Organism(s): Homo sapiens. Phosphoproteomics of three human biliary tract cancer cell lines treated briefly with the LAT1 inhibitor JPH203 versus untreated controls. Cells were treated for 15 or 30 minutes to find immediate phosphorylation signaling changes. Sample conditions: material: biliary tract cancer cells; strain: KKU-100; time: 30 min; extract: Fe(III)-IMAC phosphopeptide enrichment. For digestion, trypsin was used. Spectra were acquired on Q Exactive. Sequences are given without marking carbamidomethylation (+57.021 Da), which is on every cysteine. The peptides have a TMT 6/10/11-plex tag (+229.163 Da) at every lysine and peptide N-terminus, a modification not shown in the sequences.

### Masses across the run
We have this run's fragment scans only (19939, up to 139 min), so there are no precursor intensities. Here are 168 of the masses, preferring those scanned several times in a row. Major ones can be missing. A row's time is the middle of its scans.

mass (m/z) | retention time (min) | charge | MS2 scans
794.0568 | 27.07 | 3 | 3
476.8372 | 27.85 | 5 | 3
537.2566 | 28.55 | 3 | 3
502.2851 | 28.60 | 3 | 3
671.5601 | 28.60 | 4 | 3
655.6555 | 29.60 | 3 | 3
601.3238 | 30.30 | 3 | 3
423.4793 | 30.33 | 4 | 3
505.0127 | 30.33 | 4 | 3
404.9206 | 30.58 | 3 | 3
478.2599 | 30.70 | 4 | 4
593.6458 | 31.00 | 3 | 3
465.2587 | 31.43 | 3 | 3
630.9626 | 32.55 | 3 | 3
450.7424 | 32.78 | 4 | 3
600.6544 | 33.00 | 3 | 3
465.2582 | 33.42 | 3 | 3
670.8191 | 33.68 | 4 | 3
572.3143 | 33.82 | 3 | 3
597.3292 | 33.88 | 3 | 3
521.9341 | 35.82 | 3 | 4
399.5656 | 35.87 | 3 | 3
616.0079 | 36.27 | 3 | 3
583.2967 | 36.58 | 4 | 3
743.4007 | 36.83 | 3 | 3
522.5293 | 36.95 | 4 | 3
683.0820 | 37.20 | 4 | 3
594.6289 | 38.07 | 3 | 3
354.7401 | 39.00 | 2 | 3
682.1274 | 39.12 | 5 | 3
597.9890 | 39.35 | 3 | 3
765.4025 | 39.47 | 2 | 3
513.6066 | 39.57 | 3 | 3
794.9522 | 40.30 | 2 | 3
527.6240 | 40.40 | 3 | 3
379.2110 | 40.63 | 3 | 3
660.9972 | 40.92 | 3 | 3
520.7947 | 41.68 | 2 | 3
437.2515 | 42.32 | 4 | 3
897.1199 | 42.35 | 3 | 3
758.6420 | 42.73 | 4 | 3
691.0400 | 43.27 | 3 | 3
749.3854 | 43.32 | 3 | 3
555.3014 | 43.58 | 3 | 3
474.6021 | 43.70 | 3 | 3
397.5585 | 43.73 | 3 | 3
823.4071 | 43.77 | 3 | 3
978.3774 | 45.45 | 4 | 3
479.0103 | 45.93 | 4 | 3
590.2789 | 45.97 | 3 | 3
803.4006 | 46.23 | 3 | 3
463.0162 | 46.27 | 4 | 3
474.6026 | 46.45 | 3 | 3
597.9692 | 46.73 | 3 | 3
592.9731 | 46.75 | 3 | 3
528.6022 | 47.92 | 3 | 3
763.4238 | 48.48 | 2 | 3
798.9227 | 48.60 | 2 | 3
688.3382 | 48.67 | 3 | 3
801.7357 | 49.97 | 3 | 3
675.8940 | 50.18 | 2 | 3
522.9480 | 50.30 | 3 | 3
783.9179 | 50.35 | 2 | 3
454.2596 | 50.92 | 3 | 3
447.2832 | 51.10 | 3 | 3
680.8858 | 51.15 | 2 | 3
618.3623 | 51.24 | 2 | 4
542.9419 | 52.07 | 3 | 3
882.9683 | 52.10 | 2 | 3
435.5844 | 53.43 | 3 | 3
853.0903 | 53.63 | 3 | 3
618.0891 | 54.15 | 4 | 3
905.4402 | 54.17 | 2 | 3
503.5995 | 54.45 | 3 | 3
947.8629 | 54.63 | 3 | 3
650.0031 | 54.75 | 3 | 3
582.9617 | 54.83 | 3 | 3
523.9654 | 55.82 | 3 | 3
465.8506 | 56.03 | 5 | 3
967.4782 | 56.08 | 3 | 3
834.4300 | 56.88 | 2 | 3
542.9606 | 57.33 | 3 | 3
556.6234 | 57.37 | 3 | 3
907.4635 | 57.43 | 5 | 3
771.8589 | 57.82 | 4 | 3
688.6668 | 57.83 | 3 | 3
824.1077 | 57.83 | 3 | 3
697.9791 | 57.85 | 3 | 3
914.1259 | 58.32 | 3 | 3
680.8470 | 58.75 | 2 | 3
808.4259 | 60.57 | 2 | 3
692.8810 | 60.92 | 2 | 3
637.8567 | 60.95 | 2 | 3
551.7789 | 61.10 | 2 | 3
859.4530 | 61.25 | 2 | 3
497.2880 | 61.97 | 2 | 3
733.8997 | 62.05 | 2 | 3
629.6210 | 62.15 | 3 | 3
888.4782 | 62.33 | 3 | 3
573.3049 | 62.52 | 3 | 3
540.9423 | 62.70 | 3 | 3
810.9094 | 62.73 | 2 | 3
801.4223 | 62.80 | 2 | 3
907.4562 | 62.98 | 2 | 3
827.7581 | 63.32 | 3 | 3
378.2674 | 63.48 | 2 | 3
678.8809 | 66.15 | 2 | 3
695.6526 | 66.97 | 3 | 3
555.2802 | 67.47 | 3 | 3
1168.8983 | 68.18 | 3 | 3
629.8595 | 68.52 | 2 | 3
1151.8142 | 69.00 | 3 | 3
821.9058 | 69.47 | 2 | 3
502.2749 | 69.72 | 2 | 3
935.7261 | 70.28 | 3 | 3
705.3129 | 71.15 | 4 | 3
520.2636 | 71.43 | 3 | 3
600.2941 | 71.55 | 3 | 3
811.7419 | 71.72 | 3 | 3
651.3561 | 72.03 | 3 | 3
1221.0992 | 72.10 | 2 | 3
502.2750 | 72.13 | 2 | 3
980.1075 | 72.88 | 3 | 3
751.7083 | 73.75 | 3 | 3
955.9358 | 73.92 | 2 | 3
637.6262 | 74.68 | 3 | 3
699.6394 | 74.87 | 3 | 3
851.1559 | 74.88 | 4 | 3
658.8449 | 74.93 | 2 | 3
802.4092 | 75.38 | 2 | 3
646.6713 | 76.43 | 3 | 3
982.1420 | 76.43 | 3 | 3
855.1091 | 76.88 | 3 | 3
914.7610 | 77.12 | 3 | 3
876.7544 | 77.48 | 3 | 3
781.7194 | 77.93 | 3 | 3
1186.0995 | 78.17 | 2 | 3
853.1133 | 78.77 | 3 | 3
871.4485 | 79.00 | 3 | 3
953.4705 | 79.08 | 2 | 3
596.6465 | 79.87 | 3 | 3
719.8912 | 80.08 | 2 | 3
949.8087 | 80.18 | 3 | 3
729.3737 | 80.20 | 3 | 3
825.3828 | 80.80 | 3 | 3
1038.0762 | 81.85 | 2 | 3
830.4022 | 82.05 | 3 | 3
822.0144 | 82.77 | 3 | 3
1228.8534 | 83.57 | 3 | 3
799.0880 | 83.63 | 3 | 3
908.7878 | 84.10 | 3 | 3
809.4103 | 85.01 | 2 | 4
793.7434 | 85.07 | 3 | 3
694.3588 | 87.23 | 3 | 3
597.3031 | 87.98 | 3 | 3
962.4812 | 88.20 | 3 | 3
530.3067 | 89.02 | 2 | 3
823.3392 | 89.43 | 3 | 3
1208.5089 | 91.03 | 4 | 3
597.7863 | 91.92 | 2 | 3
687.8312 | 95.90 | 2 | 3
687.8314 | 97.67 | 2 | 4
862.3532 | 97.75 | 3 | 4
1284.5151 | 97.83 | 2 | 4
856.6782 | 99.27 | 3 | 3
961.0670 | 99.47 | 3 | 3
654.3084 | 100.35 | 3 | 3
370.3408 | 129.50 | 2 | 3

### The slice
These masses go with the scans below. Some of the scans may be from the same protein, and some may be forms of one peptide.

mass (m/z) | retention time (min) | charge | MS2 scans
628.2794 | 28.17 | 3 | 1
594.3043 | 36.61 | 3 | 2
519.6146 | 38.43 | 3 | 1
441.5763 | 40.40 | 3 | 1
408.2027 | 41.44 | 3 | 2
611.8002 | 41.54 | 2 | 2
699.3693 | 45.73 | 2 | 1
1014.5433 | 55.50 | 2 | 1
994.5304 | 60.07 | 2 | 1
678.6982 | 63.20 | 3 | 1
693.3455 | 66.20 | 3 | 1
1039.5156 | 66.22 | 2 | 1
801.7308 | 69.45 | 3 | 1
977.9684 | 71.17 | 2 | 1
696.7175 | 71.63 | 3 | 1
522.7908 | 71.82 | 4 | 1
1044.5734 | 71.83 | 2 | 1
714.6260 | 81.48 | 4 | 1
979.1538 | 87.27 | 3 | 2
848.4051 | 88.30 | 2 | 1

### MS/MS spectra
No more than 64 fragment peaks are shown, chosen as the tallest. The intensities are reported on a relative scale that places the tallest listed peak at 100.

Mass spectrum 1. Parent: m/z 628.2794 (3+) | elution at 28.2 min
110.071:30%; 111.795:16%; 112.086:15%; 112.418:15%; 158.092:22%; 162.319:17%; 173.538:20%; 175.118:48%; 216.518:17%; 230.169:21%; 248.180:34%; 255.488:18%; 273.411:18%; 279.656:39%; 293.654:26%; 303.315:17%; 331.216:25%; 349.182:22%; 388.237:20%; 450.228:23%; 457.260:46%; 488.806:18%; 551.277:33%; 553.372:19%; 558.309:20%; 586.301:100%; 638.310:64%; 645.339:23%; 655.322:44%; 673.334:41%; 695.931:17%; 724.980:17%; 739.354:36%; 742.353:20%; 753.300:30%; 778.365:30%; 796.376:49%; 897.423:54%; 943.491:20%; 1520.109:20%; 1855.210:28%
What each peak is:
y_1+ +R: 175.118
y_3+ +SS: 349.182
y_4+ +T: 450.228
y_5+ +T: 551.277
y_6+ +S: 638.310
y_7+ +T: 739.354
y_8+ +G: 796.376
y_9+ +T: 897.423
b_1+ +T: 331.216
b_2+ +G: 388.237
y_1-NH3+: 158.092
y_8-H2O+: 778.365
b_3-H3PO4+: 457.260
b_4-H3PO4+: 586.301
b_5-H3PO4+: 673.334
b_5-H2O+: 753.300
R-NH3 immonium: 112.086
whole tag: 230.169
First choice: TGS[Phospho]ESSQTGTSTTSSR (firm)
Source protein: Eukaryotic translation initiation factor 4B (EIF4B, P23588)

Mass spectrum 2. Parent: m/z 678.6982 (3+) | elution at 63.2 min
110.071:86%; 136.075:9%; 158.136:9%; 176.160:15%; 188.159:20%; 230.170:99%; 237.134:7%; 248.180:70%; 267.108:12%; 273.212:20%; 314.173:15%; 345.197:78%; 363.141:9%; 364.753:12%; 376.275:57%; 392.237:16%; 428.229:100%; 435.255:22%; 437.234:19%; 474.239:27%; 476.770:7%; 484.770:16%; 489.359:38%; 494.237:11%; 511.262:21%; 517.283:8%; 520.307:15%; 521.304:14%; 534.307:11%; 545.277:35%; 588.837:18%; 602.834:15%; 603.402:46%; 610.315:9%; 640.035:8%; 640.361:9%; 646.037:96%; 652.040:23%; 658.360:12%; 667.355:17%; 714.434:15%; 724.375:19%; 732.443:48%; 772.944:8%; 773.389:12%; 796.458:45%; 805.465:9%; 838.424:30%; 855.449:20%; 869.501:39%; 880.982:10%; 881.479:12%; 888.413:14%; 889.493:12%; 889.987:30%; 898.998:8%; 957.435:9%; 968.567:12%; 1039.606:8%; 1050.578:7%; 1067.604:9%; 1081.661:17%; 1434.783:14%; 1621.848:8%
What each peak is:
y_1+ +K: 376.275
y_2+ +L: 489.359
y_3+ +N: 603.402
y_4+ +E: 732.443
y_5+ +H: 869.501
y_5++: 435.255
y_6+ +V: 968.567
y_7+ +I: 1081.661
b_1+ +N[Deamidated]: 345.197
y_4-H2O+: 714.434
y_12-H3PO4++: 796.458
b_4-H3PO4++: 314.173
b_6-H3PO4+: 855.449
b_6-H3PO4++: 428.229
b_7-H3PO4++: 484.770
b_8-H3PO4+: 1067.604
b_8-H3PO4++: 534.307
b_9-H3PO4++: 602.834
b_10-H3PO4++: 667.355
b_11-H3PO4++: 724.375
precursor-H3PO4+++: 646.037
int. VH: 237.134
int. HE: 267.108
int. HENL: 494.237
H immonium: 110.071
whole tag: 230.170
First choice: N[Deamidated]GS[Phospho]RLDIVHENLK (good)
Source protein: Cyclin-dependent kinase 17 (CDK17, Q00537)

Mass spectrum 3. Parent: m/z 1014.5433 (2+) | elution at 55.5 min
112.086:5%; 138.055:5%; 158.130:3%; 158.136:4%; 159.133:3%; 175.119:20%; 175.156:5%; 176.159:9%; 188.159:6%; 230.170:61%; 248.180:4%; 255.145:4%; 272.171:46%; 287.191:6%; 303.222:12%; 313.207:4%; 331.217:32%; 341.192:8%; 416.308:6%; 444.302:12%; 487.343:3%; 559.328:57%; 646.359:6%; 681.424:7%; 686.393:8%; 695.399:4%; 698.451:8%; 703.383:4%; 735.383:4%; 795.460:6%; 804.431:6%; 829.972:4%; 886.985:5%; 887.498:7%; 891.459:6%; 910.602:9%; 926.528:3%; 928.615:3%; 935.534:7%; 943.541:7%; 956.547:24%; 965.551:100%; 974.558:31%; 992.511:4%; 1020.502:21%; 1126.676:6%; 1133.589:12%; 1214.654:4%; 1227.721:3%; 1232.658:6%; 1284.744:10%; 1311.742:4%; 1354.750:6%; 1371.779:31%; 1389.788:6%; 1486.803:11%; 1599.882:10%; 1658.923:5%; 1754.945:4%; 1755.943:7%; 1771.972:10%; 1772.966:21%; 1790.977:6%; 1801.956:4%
What each peak is:
y_1+ +R: 175.119
y_2+ +P: 272.171
y_11++: 735.383
b_1+ +T: 331.217
b_2+ +L: 444.302
b_3+ +D: 559.328
b_4+ +S: 646.359
b_5+ +G: 703.383
b_6+ +T: 804.431
b_7+ +S: 891.459
b_8+ +E: 1020.502
b_9+ +I: 1133.589
b_10+ +V: 1232.658
b_11++ +K: 795.460
y_2-NH3+: 255.145
y_3-H3PO4+: 341.192
y_4-H3PO4+: 698.451
y_6-H3PO4+: 910.602
y_8-H3PO4+: 1126.676
y_9-H3PO4+: 1227.721
y_10-H3PO4+: 1284.744
y_11-H3PO4+: 1371.779
y_11-H3PO4++: 686.393
y_12-H3PO4+: 1486.803
y_13-H3PO4+: 1599.882
b_10-H2O+: 1214.654
b_12-H3PO4+: 1658.923
b_12-H3PO4++: 829.972
a_1+: 303.222
a_2+: 416.308
a_8+: 992.511
precursor-H3PO4++: 965.551
R-NH3 immonium: 112.086
whole tag: 230.170
First choice: TLDSGTSEIVKS[Phospho]PR (firm)
Source protein: ESF1 homolog (ESF1, Q9H501)

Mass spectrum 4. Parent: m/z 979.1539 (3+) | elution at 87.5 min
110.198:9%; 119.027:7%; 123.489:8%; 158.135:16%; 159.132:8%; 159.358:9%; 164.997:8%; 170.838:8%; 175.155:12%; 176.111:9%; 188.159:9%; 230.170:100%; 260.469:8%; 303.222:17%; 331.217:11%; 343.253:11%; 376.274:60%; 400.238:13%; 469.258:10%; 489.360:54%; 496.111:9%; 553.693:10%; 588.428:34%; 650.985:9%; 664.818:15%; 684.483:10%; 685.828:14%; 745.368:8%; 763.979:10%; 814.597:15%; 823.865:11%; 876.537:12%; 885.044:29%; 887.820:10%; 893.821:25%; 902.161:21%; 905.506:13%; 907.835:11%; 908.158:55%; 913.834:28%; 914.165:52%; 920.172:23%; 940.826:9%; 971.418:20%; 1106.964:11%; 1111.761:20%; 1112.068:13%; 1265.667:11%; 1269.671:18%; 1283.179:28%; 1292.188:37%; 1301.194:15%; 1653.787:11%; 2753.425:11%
What each peak is:
y_1+ +K: 376.274
y_2+ +L: 489.360
y_3+ +V: 588.428
y_5+ +LL: 814.597
y_8+ +PSL: 1111.761
y_13++: 885.044
b_1+ +T: 331.217
y_4-NH3+: 684.483
y_13-NH3++: 876.537
b_2-H3PO4+: 400.238
a_1+: 303.222
whole tag: 230.170
First choice: TS[Phospho]S[Phospho]EEEDSRREEPSLLLVLK (fair); TS[Phospho]SEEEDS[Phospho]RREEPSLLLVLK (speculative)
Source protein: Inositol hexakisphosphate and diphosphoinositol-pentakisphosphate kinase 2 (PPIP5K2, O43314)

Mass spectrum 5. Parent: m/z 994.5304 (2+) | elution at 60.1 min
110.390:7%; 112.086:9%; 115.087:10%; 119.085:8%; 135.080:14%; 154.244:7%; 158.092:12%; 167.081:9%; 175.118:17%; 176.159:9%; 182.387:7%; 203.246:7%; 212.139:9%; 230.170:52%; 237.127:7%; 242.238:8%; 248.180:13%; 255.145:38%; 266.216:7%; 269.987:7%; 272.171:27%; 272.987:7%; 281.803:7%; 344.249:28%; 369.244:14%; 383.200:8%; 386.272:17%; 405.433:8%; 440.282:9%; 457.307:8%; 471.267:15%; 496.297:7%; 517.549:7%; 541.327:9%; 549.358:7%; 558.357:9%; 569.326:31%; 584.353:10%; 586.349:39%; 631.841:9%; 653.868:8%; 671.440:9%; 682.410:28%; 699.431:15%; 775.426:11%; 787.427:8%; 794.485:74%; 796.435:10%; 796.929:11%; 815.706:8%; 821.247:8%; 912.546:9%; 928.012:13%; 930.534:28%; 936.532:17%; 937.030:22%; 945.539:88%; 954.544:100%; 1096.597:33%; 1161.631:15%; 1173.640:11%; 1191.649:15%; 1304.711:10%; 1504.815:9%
What each peak is:
y_1+ +R: 175.118
y_2+ +P: 272.171
y_4+ +AQ: 471.267
y_5+ +L: 584.353
y_7+ +PL: 794.485
b_1+ +R: 386.272
b_2+ +A: 457.307
b_3+ +E: 586.349
b_4+ +L: 699.431
y_1-NH3+: 158.092
y_2-NH3+: 255.145
y_3-NH3+: 383.200
y_12-H3PO4+: 1191.649
y_15-H3PO4+: 1504.815
b_2-NH3+: 440.282
b_3-NH3+: 569.326
b_4-NH3+: 682.410
b_9-H3PO4+: 1096.597
b_11-H3PO4++: 653.868
a_3+: 558.357
a_4+: 671.440
precursor-H3PO4++: 945.539
R-NH3 immonium: 112.086
whole tag: 230.170
First choice: RAELPGSSS[Phospho]PLLAQPR (good); RAELPGS[Phospho]SSPLLAQPR (speculative)
Source protein: Rho GTPase-activating protein 39 (ARHGAP39, Q9C0H5)

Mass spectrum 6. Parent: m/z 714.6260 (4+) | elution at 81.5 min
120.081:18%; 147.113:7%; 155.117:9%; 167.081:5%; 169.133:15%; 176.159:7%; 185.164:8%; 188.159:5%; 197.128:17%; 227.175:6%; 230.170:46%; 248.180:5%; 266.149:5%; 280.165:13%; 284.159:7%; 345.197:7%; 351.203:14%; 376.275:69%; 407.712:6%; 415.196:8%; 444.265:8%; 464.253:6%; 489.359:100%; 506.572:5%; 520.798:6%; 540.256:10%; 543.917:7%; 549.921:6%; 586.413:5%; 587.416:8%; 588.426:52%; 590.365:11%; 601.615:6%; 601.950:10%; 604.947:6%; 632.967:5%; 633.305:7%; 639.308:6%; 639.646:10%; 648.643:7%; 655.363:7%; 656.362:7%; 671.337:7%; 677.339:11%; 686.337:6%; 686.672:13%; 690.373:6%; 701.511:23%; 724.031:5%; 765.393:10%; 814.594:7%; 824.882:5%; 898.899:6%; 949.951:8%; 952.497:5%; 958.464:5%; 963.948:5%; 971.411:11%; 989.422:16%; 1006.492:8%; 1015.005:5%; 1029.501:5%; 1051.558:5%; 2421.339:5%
What each peak is:
y_1+ +K: 376.275
y_2+ +L: 489.359
y_3+ +V: 588.426
y_4+ +L: 701.511
y_5+ +L: 814.594
y_13+++: 590.365
b_7-H3PO4+: 989.422
precursor+++: 952.497
whole tag: 230.170
First choice: T[Phospho]SSEEEDSRREEPSLLLVLK (tentative); TS[Phospho]SEEEDSRREEPSLLLVLK (speculative); TSS[Phospho]EEEDSRREEPSLLLVLK (speculative)
Source protein: Inositol hexakisphosphate and diphosphoinositol-pentakisphosphate kinase 2 (PPIP5K2, O43314)

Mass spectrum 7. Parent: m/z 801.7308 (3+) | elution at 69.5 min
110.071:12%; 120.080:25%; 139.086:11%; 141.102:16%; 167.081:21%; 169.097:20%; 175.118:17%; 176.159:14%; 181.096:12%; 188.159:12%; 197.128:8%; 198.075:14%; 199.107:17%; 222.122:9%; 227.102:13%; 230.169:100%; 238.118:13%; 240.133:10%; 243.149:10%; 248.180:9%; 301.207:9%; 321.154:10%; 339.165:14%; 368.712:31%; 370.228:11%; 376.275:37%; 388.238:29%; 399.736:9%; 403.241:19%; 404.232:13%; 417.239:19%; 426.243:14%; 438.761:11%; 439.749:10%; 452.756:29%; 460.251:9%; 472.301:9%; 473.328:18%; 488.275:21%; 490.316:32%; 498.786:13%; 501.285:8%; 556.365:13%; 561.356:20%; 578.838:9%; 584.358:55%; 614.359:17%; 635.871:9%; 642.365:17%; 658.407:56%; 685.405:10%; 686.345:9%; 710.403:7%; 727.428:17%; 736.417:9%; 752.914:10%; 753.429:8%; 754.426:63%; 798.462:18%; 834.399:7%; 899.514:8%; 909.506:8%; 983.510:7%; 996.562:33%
What each peak is:
y_1+ +K: 376.275
y_2+ +N: 490.316
y_3+ +A: 561.356
y_4+ +P: 658.407
b_1+ +A: 301.207
b_2+ +S: 388.238
b_4+ +PV: 584.358
b_5+ +T: 685.405
y_5-H3PO4+: 727.428
y_6-H3PO4+: 798.462
y_6-H3PO4++: 399.736
y_7-H3PO4+: 899.514
y_8-H3PO4+: 996.562
y_8-H3PO4++: 498.786
b_2-H2O+: 370.228
b_6-H3PO4+: 754.426
b_6-H2O+: 834.399
a_4+: 556.365
int. PAA: 240.133
F immonium: 120.080
whole tag: 230.169
First choice: ASPVTS[Phospho]PAAAFPTAS[Phospho]PANK (firm)
Source protein: Bromodomain adjacent to zinc finger domain protein 2A (BAZ2A, Q9UIF9)

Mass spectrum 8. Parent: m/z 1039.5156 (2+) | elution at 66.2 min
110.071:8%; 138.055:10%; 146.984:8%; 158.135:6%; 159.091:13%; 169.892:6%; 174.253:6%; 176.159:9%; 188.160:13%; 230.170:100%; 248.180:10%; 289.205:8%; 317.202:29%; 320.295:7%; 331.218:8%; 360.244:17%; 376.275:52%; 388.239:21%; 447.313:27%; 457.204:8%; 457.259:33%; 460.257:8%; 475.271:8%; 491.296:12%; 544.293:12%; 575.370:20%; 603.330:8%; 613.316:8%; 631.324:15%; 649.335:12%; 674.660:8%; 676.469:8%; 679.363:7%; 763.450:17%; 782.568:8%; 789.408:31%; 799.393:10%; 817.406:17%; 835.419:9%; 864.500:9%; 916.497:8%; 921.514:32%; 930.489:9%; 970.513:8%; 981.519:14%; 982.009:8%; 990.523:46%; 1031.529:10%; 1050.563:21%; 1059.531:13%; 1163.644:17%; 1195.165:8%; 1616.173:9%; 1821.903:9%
What each peak is:
y_1+ +K: 376.275
y_2+ +A: 447.313
y_3+ +Q: 575.370
y_5+ +ST: 763.450
y_6+ +T: 864.500
y_7+ +G: 921.514
y_8+ +E: 1050.563
y_9+ +L: 1163.644
b_1+ +S: 317.202
b_2+ +A: 388.239
b_3+ +S: 475.271
b_3-H2O+: 457.259
b_4-H3PO4+: 544.293
b_5-H3PO4+: 631.324
b_6-H3PO4+: 817.406
b_7-H3PO4+: 930.489
b_8-H3PO4+: 1059.531
a_1+: 289.205
a_2+: 360.244
precursor-H3PO4++: 990.523
W immonium: 159.091
whole tag: 230.170
First choice: SASS[Phospho]SWLEGTSTQAK (tentative); SASSS[Phospho]WLEGTSTQAK (speculative); SAS[Phospho]SSWLEGTSTQAK (speculative)
Source protein: Protein phosphatase 1 regulatory subunit 12C (PPP1R12C, Q9BZL4)

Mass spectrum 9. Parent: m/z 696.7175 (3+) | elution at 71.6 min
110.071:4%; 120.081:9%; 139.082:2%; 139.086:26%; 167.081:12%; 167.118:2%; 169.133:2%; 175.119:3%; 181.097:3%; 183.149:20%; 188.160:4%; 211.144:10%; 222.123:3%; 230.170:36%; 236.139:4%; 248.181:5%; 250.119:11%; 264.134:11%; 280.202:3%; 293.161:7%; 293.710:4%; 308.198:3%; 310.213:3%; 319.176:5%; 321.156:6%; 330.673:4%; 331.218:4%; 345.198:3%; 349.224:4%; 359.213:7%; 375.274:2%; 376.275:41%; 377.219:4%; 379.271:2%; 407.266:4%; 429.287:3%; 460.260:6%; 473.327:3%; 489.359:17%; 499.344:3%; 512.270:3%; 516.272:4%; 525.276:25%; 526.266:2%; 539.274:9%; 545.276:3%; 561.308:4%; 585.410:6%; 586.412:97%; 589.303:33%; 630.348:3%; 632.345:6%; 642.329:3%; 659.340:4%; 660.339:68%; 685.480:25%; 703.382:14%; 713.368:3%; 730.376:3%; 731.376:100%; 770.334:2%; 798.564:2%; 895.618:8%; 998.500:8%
What each peak is:
y_1+ +K: 376.275
y_2+ +L: 489.359
y_3+ +P: 586.412
y_3++: 293.710
y_4+ +V: 685.480
y_5+ +I: 798.564
y_6+ +P: 895.618
b_1+ +E: 359.213
b_2+ +T: 460.260
b_3+ +E: 589.303
b_4+ +A: 660.339
b_5+ +A: 731.376
b_4-H2O+: 642.329
b_5-H2O+: 713.368
b_8-H3PO4+: 998.500
a_1+: 331.218
a_3+: 561.308
a_4+: 632.345
a_5+: 703.382
int. PI-CO: 183.149
int. PI: 211.144
int. PPI: 308.198
int. PIV: 310.213
int. PPIV: 407.266
whole tag: 230.170
First choice: ETEAAPTS[Phospho]PPIVPLK (fair); ETEAAPT[Phospho]SPPIVPLK (speculative)
Source protein: KAT8 regulatory NSL complex subunit 1 (KANSL1, Q7Z3B3)

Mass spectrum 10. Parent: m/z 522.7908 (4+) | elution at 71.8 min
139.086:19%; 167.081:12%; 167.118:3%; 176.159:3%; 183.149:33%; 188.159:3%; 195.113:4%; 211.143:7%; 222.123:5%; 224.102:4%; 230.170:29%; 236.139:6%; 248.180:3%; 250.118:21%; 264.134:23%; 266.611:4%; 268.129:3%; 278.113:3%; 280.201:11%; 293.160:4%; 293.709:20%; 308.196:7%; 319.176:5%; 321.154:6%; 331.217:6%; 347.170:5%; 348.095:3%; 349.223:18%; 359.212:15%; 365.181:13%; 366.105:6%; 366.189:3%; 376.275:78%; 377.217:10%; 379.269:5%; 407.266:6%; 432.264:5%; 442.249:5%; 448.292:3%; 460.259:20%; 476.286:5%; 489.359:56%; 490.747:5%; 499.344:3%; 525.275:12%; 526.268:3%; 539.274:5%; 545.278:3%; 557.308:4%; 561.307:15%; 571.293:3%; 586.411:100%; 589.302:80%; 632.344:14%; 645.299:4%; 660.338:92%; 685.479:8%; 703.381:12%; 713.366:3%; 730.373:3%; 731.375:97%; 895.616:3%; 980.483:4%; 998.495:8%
What each peak is:
y_1+ +K: 376.275
y_2+ +L: 489.359
y_3+ +P: 586.411
y_3++: 293.709
y_4+ +V: 685.479
y_6+ +PI: 895.616
b_1+ +E: 359.212
b_2+ +T: 460.259
b_3+ +E: 589.302
b_4+ +A: 660.338
b_5+ +A: 731.375
b_2-H2O+: 442.249
b_3-H2O+: 571.293
b_5-H2O+: 713.366
b_8-H3PO4+: 998.495
a_1+: 331.217
a_2+: 432.264
a_3+: 561.307
a_4+: 632.344
a_5+: 703.381
int. PP-CO: 167.118
int. PI-CO: 183.149
int. PP: 195.113
int. PI: 211.143
int. PPI: 308.196
int. PTS[Phospho]-H2O: 348.095
int. PTS[Phospho]: 366.105
int. PPIV: 407.266
whole tag: 230.170
First choice: ETEAAPTS[Phospho]PPIVPLK (fair); ETEAAPT[Phospho]SPPIVPLK (speculative)
Source protein: KAT8 regulatory NSL complex subunit 1 (KANSL1, Q7Z3B3)

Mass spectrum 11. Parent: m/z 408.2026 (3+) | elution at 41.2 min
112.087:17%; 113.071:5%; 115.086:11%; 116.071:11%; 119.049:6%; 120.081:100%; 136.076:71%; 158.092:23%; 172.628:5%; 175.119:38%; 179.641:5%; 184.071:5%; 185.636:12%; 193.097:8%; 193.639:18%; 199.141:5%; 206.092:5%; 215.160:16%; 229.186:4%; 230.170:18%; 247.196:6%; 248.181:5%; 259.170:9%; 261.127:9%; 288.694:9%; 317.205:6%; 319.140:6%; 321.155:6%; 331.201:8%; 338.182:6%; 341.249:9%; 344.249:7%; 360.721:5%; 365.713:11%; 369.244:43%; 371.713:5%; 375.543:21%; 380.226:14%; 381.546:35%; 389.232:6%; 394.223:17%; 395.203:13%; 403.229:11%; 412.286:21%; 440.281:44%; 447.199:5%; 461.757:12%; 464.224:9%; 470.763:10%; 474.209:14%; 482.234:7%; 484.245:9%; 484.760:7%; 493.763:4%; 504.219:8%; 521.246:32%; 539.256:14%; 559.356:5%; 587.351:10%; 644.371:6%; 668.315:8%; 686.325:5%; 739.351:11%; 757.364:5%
What each peak is:
y_1+ +R: 175.119
y_2+ +Y: 338.182
y_3+ +G: 395.203
b_1++ +R: 193.639
b_4++ +AFG: 331.201
y_1-NH3+: 158.092
y_2-NH3+: 321.155
y_4-H3PO4+: 464.224
y_5-H3PO4+: 521.246
y_5-H3PO4++: 261.127
y_6-H3PO4+: 668.315
y_7-H3PO4+: 739.351
b_2-NH3+: 440.281
b_3-NH3+: 587.351
b_4-NH3+: 644.371
b_5-H3PO4++: 365.713
b_6-H3PO4++: 394.223
precursor-H3PO4+++: 375.543
R-NH3 immonium: 112.087
F immonium: 120.081
Y immonium: 136.076
whole tag: 230.170
First choice: RAFGS[Phospho]GYR (firm)
Source protein: Eukaryotic translation initiation factor 4B (EIF4B, P23588)

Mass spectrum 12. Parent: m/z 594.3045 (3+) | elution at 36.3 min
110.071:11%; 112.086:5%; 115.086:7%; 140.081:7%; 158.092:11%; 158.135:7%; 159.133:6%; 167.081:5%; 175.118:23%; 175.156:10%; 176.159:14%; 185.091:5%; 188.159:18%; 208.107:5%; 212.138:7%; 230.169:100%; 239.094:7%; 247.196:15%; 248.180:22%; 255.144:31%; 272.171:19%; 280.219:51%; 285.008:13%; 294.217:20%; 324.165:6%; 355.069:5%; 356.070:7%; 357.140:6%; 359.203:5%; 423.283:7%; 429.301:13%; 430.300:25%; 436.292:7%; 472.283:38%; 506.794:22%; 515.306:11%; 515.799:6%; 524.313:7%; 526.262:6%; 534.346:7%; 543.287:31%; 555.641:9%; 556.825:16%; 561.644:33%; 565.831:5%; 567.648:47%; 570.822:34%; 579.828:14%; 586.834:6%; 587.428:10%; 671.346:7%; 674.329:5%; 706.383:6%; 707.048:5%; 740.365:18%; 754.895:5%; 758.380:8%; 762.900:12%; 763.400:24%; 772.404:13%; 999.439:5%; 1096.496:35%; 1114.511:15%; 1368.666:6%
What each peak is:
y_1+ +R: 175.118
y_2+ +P: 272.171
y_3+ +S: 359.203
y_5+ +PS: 543.287
y_6+ +Q: 671.346
b_1+ +K: 587.428
b_1++: 294.217
b_5++: 472.283
y_1-NH3+: 158.092
y_2-NH3+: 255.144
y_5-NH3+: 526.262
y_7-H3PO4+: 740.365
y_10-H3PO4+: 999.439
y_11-H3PO4+: 1096.496
b_6-H3PO4++: 506.794
b_7-H3PO4++: 570.822
b_10-H3PO4++: 706.383
precursor-H3PO4+++: 561.644
int. PSGD: 357.140
R-NH3 immonium: 112.086
whole tag: 230.169
First choice: KPSGDS[Phospho]QPSSPR (firm)
Source protein: Rho GTPase-activating protein 39 (ARHGAP39, Q9C0H5)

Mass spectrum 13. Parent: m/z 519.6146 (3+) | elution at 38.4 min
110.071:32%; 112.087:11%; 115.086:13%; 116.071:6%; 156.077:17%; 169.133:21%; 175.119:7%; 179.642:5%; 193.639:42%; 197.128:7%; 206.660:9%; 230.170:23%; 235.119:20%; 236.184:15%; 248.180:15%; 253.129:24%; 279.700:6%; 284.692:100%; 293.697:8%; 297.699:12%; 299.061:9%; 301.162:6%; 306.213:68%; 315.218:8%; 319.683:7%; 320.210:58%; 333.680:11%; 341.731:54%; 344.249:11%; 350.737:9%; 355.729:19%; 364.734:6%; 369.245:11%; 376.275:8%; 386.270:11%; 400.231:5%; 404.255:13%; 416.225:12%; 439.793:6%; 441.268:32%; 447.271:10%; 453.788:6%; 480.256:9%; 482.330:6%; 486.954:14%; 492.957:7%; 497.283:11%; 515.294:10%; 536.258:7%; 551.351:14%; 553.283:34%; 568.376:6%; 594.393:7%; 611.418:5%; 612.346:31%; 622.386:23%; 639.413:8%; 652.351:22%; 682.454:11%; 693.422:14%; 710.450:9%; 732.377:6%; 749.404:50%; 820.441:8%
What each peak is:
y_1+ +H: 156.077
y_2+ +P: 253.129
y_5+ +GSR: 553.283
y_6+ +V: 652.351
y_7+ +P: 749.404
y_8+ +A: 820.441
b_1+ +R: 386.270
b_1++: 193.639
b_3++ +IS[Phospho]: 333.680
y_2-H2O+: 235.119
y_5-NH3+: 536.258
y_7-NH3+: 732.377
b_2-NH3+: 482.330
b_3-H3PO4+: 568.376
b_3-H3PO4++: 284.692
b_4-H3PO4+: 639.413
b_4-H3PO4++: 320.210
b_5-H3PO4+: 710.450
b_5-H3PO4++: 355.729
b_6-H3PO4++: 404.255
b_7-H3PO4++: 453.788
precursor-H3PO4+++: 486.954
int. PV-CO: 169.133
int. PV: 197.128
int. GSR: 301.162
int. VGSR: 400.231
int. PVGSR: 497.283
H immonium: 110.071
R-NH3 immonium: 112.087
whole tag: 230.170
First choice: RIS[Phospho]AAPVGSRPH (tentative)
Source protein: Phosphatidylinositol 4-phosphate 3-kinase C2 domain-containing subunit beta (PIK3C2B, O00750), if the peptide is right

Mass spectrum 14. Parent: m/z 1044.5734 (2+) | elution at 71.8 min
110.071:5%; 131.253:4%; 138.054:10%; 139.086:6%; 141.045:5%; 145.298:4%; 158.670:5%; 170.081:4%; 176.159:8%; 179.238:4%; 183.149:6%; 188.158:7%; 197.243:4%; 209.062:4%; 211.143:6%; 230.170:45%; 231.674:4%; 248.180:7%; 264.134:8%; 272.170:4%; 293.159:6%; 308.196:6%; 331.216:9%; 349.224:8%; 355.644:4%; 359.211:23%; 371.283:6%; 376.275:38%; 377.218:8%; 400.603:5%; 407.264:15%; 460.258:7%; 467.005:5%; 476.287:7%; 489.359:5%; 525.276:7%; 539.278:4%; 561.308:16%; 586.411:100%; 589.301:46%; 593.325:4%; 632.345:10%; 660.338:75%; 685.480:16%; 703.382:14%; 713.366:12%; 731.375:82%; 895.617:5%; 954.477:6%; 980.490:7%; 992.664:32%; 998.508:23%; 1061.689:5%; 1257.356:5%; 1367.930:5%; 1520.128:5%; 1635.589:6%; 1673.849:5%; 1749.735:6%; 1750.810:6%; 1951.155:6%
What each peak is:
y_1+ +K: 376.275
y_2+ +L: 489.359
y_3+ +P: 586.411
y_4+ +V: 685.480
y_6+ +PI: 895.617
y_7+ +P: 992.664
b_1+ +E: 359.211
b_2+ +T: 460.258
b_3+ +E: 589.301
b_4+ +A: 660.338
b_5+ +A: 731.375
y_8-H3PO4+: 1061.689
b_5-H2O+: 713.366
a_1+: 331.216
a_3+: 561.308
a_4+: 632.345
a_5+: 703.382
int. PI-CO: 183.149
int. PI: 211.143
int. PPI: 308.196
int. PPIV: 407.264
whole tag: 230.170
First choice: ETEAAPTS[Phospho]PPIVPLK (good); ETEAAPT[Phospho]SPPIVPLK (speculative)
Source protein: KAT8 regulatory NSL complex subunit 1 (KANSL1, Q7Z3B3)

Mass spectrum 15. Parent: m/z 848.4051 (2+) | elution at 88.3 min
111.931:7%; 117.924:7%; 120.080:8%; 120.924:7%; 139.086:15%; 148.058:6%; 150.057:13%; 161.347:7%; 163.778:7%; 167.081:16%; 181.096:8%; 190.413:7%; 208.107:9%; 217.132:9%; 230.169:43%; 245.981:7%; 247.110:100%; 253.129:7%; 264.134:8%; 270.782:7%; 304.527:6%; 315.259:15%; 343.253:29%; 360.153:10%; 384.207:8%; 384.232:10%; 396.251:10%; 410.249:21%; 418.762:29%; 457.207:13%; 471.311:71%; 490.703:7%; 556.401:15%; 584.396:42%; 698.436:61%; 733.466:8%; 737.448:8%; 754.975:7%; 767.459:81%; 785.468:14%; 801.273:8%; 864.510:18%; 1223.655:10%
What each peak is:
y_1+ +M: 150.057
y_2+ +P: 247.110
b_1+ +L: 343.253
b_2+ +Q: 471.311
b_3+ +I: 584.396
b_4+ +N: 698.436
b_5-H3PO4+: 767.459
b_6-H3PO4+: 864.510
b_9-H3PO4+: 1223.655
a_1+: 315.259
a_3+: 556.401
int. PFD: 360.153
int. PPFD: 457.207
F immonium: 120.080
whole tag: 230.169
First choice: LQINS[Phospho]PPFDQPM (firm)
Source protein: Cyclin-dependent kinase 17 (CDK17, Q00537)

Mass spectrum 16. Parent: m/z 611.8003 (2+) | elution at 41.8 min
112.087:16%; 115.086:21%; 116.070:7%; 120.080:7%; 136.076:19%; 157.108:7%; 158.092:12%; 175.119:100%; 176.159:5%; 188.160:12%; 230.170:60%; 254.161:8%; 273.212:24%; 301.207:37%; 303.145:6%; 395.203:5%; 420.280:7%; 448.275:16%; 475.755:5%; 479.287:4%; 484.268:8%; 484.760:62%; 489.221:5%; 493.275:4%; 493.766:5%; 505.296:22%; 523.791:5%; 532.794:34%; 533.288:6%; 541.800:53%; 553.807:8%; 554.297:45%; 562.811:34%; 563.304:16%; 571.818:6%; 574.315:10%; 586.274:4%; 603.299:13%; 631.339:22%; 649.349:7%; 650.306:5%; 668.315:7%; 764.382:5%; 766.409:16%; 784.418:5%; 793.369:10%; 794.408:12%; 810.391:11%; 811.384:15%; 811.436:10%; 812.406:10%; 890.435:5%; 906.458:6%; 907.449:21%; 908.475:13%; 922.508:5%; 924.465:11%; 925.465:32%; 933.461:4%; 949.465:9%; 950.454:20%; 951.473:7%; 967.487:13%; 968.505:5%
What each peak is:
y_1+ +R: 175.119
b_1+ +A: 301.207
b_2+ +F: 448.275
b_3+ +G: 505.296
y_1-H2O+: 157.108
y_1-NH3+: 158.092
b_4-H3PO4+: 574.315
b_5-H3PO4+: 631.339
b_6-H3PO4+: 794.408
b_7-H3PO4++: 475.755
a_1+: 273.212
a_2+: 420.280
precursor-H3PO4++: 562.811
R-NH3 immonium: 112.087
F immonium: 120.080
Y immonium: 136.076
whole tag: 230.170
First choice: AFGS[Phospho]GYRR (good); AFGSGY[Phospho]RR (speculative)
Source protein: Eukaryotic translation initiation factor 4B (EIF4B, P23588)

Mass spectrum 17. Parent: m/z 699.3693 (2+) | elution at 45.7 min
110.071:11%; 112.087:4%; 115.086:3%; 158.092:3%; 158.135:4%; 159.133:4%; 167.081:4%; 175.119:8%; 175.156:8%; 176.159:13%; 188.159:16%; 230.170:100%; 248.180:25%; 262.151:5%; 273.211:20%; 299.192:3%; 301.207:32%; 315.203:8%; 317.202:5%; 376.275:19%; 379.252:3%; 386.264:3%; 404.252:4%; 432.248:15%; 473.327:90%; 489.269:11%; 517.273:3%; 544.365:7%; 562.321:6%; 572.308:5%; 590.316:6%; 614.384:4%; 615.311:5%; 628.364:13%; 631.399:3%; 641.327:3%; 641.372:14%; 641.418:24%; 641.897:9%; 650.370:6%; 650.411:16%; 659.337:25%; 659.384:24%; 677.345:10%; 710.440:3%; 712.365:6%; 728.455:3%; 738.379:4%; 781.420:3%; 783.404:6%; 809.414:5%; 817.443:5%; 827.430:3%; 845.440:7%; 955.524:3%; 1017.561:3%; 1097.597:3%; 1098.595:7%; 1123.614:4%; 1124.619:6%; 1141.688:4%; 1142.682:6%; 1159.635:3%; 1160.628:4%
What each peak is:
y_1+ +K: 376.275
y_2+ +P: 473.327
y_3+ +A: 544.365
y_4+ +P: 641.418
b_1+ +A: 301.207
b_2+ +M: 432.248
b_3+ +G: 489.269
b_4+ +T: 590.316
y_5-H3PO4+: 710.440
b_4-H2O+: 572.308
b_5-H3PO4+: 659.337
b_7-H3PO4+: 827.430
a_1+: 273.211
a_2+: 404.252
a_4+: 562.321
whole tag: 230.170
First choice: AMGTS[Phospho]PAPK (good); AMGT[Phospho]SPAPK (speculative)
Source protein: Phosphatidylinositol 4-phosphate 3-kinase C2 domain-containing subunit beta (PIK3C2B, O00750)

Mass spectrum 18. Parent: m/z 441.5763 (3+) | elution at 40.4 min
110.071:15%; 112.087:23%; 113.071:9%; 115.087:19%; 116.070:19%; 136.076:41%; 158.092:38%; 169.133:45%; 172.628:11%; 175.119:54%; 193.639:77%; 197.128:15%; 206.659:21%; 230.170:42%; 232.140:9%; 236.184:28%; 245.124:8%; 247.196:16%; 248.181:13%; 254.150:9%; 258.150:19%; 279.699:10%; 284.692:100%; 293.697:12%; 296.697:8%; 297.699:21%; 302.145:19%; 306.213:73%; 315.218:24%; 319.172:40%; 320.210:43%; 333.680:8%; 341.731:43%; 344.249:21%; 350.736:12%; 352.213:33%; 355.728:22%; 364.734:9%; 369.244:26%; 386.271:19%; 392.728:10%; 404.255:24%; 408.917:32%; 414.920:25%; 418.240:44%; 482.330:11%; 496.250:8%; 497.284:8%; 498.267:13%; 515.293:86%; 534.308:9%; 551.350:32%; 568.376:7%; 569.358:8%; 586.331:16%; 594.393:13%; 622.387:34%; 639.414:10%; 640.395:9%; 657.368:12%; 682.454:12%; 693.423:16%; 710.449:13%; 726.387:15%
What each peak is:
y_1+ +R: 175.119
y_3+ +GS: 319.172
y_4+ +V: 418.240
y_5+ +P: 515.293
y_5++: 258.150
y_6+ +A: 586.331
y_7+ +A: 657.368
b_1+ +R: 386.271
b_1++: 193.639
b_3++ +IS[Phospho]: 333.680
y_1-NH3+: 158.092
y_2-NH3+: 245.124
y_3-NH3+: 302.145
y_5-H2O+: 497.284
y_5-NH3+: 498.267
y_8-H3PO4+: 726.387
b_2-NH3+: 482.330
b_3-H3PO4+: 568.376
b_3-H3PO4++: 284.692
b_4-H3PO4+: 639.414
b_4-H3PO4++: 320.210
b_5-H3PO4+: 710.449
b_5-H3PO4++: 355.728
b_6-H3PO4++: 404.255
precursor-H3PO4+++: 408.917
int. PV-CO: 169.133
int. PV: 197.128
int. PVG: 254.150
R-NH3 immonium: 112.087
whole tag: 230.170
First choice: RIS[Phospho]AAPVGSR (firm)
Source protein: Phosphatidylinositol 4-phosphate 3-kinase C2 domain-containing subunit beta (PIK3C2B, O00750)

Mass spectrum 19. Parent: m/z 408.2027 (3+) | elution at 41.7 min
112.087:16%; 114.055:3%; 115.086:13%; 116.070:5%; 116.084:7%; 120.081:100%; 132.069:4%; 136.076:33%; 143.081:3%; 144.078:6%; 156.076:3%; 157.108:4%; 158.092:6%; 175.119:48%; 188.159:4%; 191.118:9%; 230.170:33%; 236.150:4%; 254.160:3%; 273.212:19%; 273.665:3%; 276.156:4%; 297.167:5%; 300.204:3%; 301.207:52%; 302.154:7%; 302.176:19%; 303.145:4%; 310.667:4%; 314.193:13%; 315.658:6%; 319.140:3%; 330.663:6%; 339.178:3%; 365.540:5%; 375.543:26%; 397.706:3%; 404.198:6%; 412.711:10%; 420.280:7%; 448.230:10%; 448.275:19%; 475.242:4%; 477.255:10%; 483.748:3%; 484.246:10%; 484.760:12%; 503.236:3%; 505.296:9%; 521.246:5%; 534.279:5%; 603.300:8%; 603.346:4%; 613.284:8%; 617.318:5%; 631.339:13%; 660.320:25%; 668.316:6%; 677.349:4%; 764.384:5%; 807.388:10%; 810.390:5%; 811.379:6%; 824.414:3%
Same neutral mass as scan 16, in a different charge state and at about the same time. Shared peaks include that scan's b_1+, b_2+, b_3+ and y_1+.
What each peak is:
y_1+ +R: 175.119
y_4++ +GYR: 276.156
b_1+ +A: 301.207
b_2+ +F: 448.275
b_3+ +G: 505.296
y_1-H2O+: 157.108
y_1-NH3+: 158.092
y_2-NH3+: 314.193
y_3-NH3+: 477.255
y_4-NH3+: 534.279
y_5-H3PO4++: 310.667
y_6-H3PO4+: 677.349
y_6-H3PO4++: 339.178
y_7-H3PO4+: 824.414
y_7-H3PO4++: 412.711
b_5-H3PO4+: 631.339
a_1+: 273.212
a_2+: 420.280
precursor-H3PO4+++: 375.543
R-NH3 immonium: 112.087
F immonium: 120.081
Y immonium: 136.076
whole tag: 230.170
First choice: AFGS[Phospho]GYRR (firm)
Source protein: Eukaryotic translation initiation factor 4B (EIF4B, P23588)

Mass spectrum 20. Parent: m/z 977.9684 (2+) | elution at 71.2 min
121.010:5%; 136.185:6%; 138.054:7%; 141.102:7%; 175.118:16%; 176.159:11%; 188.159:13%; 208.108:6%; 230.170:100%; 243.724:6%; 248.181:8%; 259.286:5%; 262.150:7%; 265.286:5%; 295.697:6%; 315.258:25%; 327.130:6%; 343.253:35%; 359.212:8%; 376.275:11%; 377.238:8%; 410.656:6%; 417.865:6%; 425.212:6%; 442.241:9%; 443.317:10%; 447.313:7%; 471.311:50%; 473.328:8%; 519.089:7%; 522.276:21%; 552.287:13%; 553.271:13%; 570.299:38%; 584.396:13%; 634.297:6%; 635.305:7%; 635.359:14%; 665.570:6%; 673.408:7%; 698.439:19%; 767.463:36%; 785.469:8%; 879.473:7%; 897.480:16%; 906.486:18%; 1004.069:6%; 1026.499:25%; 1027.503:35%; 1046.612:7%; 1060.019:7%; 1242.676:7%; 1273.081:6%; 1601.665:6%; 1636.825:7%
Relative to scan 15, the neutral mass is about 259.13 Da heavier. The peaks in common include that scan's b_1+, b_2+, b_3+ and b_4+.
What each peak is:
y_1+ +R: 175.118
y_2+ +S: 262.150
y_5+ +QPM[Oxidation]: 634.297
b_1+ +L: 343.253
b_2+ +Q: 471.311
b_3+ +I: 584.396
b_4+ +N: 698.439
y_4-CH4SO+: 442.241
y_5-CH4SO+: 570.299
y_9-CH4SO+: 1026.499
b_5-H3PO4+: 767.463
a_1+: 315.258
a_2+: 443.317
whole tag: 230.170
First choice: LQINS[Phospho]PPFDQPM[Oxidation]SR (firm)
Source protein: Cyclin-dependent kinase 17 (CDK17, Q00537)

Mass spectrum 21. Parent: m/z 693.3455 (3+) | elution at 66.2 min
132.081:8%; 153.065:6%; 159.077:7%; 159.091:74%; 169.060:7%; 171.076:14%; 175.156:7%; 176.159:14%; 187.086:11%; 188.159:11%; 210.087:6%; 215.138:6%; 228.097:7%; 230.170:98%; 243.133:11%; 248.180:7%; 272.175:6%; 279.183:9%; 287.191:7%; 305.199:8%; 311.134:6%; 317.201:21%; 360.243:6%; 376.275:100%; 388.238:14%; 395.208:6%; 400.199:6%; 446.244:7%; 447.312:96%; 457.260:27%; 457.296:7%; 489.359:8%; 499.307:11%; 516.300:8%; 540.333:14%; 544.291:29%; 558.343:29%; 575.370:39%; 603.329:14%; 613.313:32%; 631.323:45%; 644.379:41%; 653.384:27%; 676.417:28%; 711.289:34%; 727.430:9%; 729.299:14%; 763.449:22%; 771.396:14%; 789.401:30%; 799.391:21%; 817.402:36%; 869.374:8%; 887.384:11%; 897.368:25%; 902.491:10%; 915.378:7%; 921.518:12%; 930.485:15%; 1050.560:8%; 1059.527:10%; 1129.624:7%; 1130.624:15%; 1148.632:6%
What each peak is:
y_1+ +K: 376.275
y_2+ +A: 447.312
y_3+ +Q: 575.370
y_4+ +T: 676.417
y_5+ +S: 763.449
y_7+ +GT: 921.518
y_8+ +E: 1050.560
b_1+ +S: 317.201
b_2+ +A: 388.238
b_5+ +S[Phospho]SS: 729.299
b_6+ +W: 915.378
y_3-NH3+: 558.343
b_3-H3PO4+: 457.260
b_4-H3PO4+: 544.291
b_5-H3PO4+: 631.323
b_5-H2O+: 711.289
b_6-H3PO4+: 817.402
b_6-H2O+: 897.368
b_7-H3PO4+: 930.485
b_8-H3PO4+: 1059.527
a_2+: 360.243
a_6+: 887.384
int. GT: 159.077
int. LE-CO: 215.138
int. LE: 243.133
W immonium: 159.091
whole tag: 230.170
First choice: SAS[Phospho]SSWLEGTSTQAK (good); SASS[Phospho]SWLEGTSTQAK (speculative)
Source protein: Protein phosphatase 1 regulatory subunit 12C (PPP1R12C, Q9BZL4)

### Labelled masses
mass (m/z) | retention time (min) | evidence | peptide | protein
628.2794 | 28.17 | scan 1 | TGS[Phospho]ESSQTGTSTTSSR | EIF4B
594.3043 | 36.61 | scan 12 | KPSGDS[Phospho]QPSSPR | ARHGAP39
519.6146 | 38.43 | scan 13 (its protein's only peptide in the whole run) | RIS[Phospho]AAPVGSRPH (only a guess) | PIK3C2B, if the peptide is right (rests on one peptide)
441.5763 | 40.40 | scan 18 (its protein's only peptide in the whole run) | RIS[Phospho]AAPVGSR | PIK3C2B (rests on one peptide)
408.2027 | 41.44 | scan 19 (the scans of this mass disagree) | AFGS[Phospho]GYRR | EIF4B
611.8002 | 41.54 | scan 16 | AFGS[Phospho]GYRR (site uncertain) | EIF4B
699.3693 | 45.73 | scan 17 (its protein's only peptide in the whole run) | AMGTS[Phospho]PAPK (site uncertain) | PIK3C2B (rests on one peptide)
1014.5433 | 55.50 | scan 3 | TLDSGTSEIVKS[Phospho]PR | ESF1
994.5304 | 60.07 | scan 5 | RAELPGSSS[Phospho]PLLAQPR (site uncertain) | ARHGAP39
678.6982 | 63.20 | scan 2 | N[Deamidated]GS[Phospho]RLDIVHENLK | CDK17
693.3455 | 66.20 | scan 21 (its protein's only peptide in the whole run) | SAS[Phospho]SSWLEGTSTQAK (site uncertain) | PPP1R12C (rests on one peptide)
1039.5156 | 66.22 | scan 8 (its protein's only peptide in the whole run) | SASS[Phospho]SWLEGTSTQAK (site uncertain) | PPP1R12C (rests on one peptide)
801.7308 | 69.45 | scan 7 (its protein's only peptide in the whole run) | ASPVTS[Phospho]PAAAFPTAS[Phospho]PANK | BAZ2A (rests on one peptide)
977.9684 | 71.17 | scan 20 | LQINS[Phospho]PPFDQPM[Oxidation]SR | CDK17
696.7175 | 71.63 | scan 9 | ETEAAPTS[Phospho]PPIVPLK (site uncertain) | KANSL1
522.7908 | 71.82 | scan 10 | ETEAAPTS[Phospho]PPIVPLK (site uncertain) | KANSL1
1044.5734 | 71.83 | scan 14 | ETEAAPTS[Phospho]PPIVPLK (site uncertain) | KANSL1
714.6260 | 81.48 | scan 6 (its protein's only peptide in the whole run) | T[Phospho]SSEEEDSRREEPSLLLVLK (site uncertain) | PPIP5K2 (rests on one peptide)
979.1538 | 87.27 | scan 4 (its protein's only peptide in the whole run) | TS[Phospho]S[Phospho]EEEDSRREEPSLLLVLK (site uncertain) | PPIP5K2 (rests on one peptide)
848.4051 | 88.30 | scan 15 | LQINS[Phospho]PPFDQPM | CDK17

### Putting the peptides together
- Scans 1, 11, 16 and 19: 3 peptides of Eukaryotic translation initiation factor 4B (EIF4B, P23588). These scans cover residues 279-287 and 420-435 of its 611 residues.
- Scans 2, 15 and 20: 3 peptides of Cyclin-dependent kinase 17 (CDK17, Q00537). These scans cover residues 90-102 and 161-174 of its 523 residues.
- Scans 5 and 12: 2 peptides of Rho GTPase-activating protein 39 (ARHGAP39, Q9C0H5). These scans cover residues 278-305 of its 1083 residues.
- Scans 17 and 18: 2 peptides of Phosphatidylinositol 4-phosphate 3-kinase C2 domain-containing subunit beta (PIK3C2B, O00750). These scans cover residues 306-315 and 1483-1491 of its 1634 residues. Scan 13 may belong here too.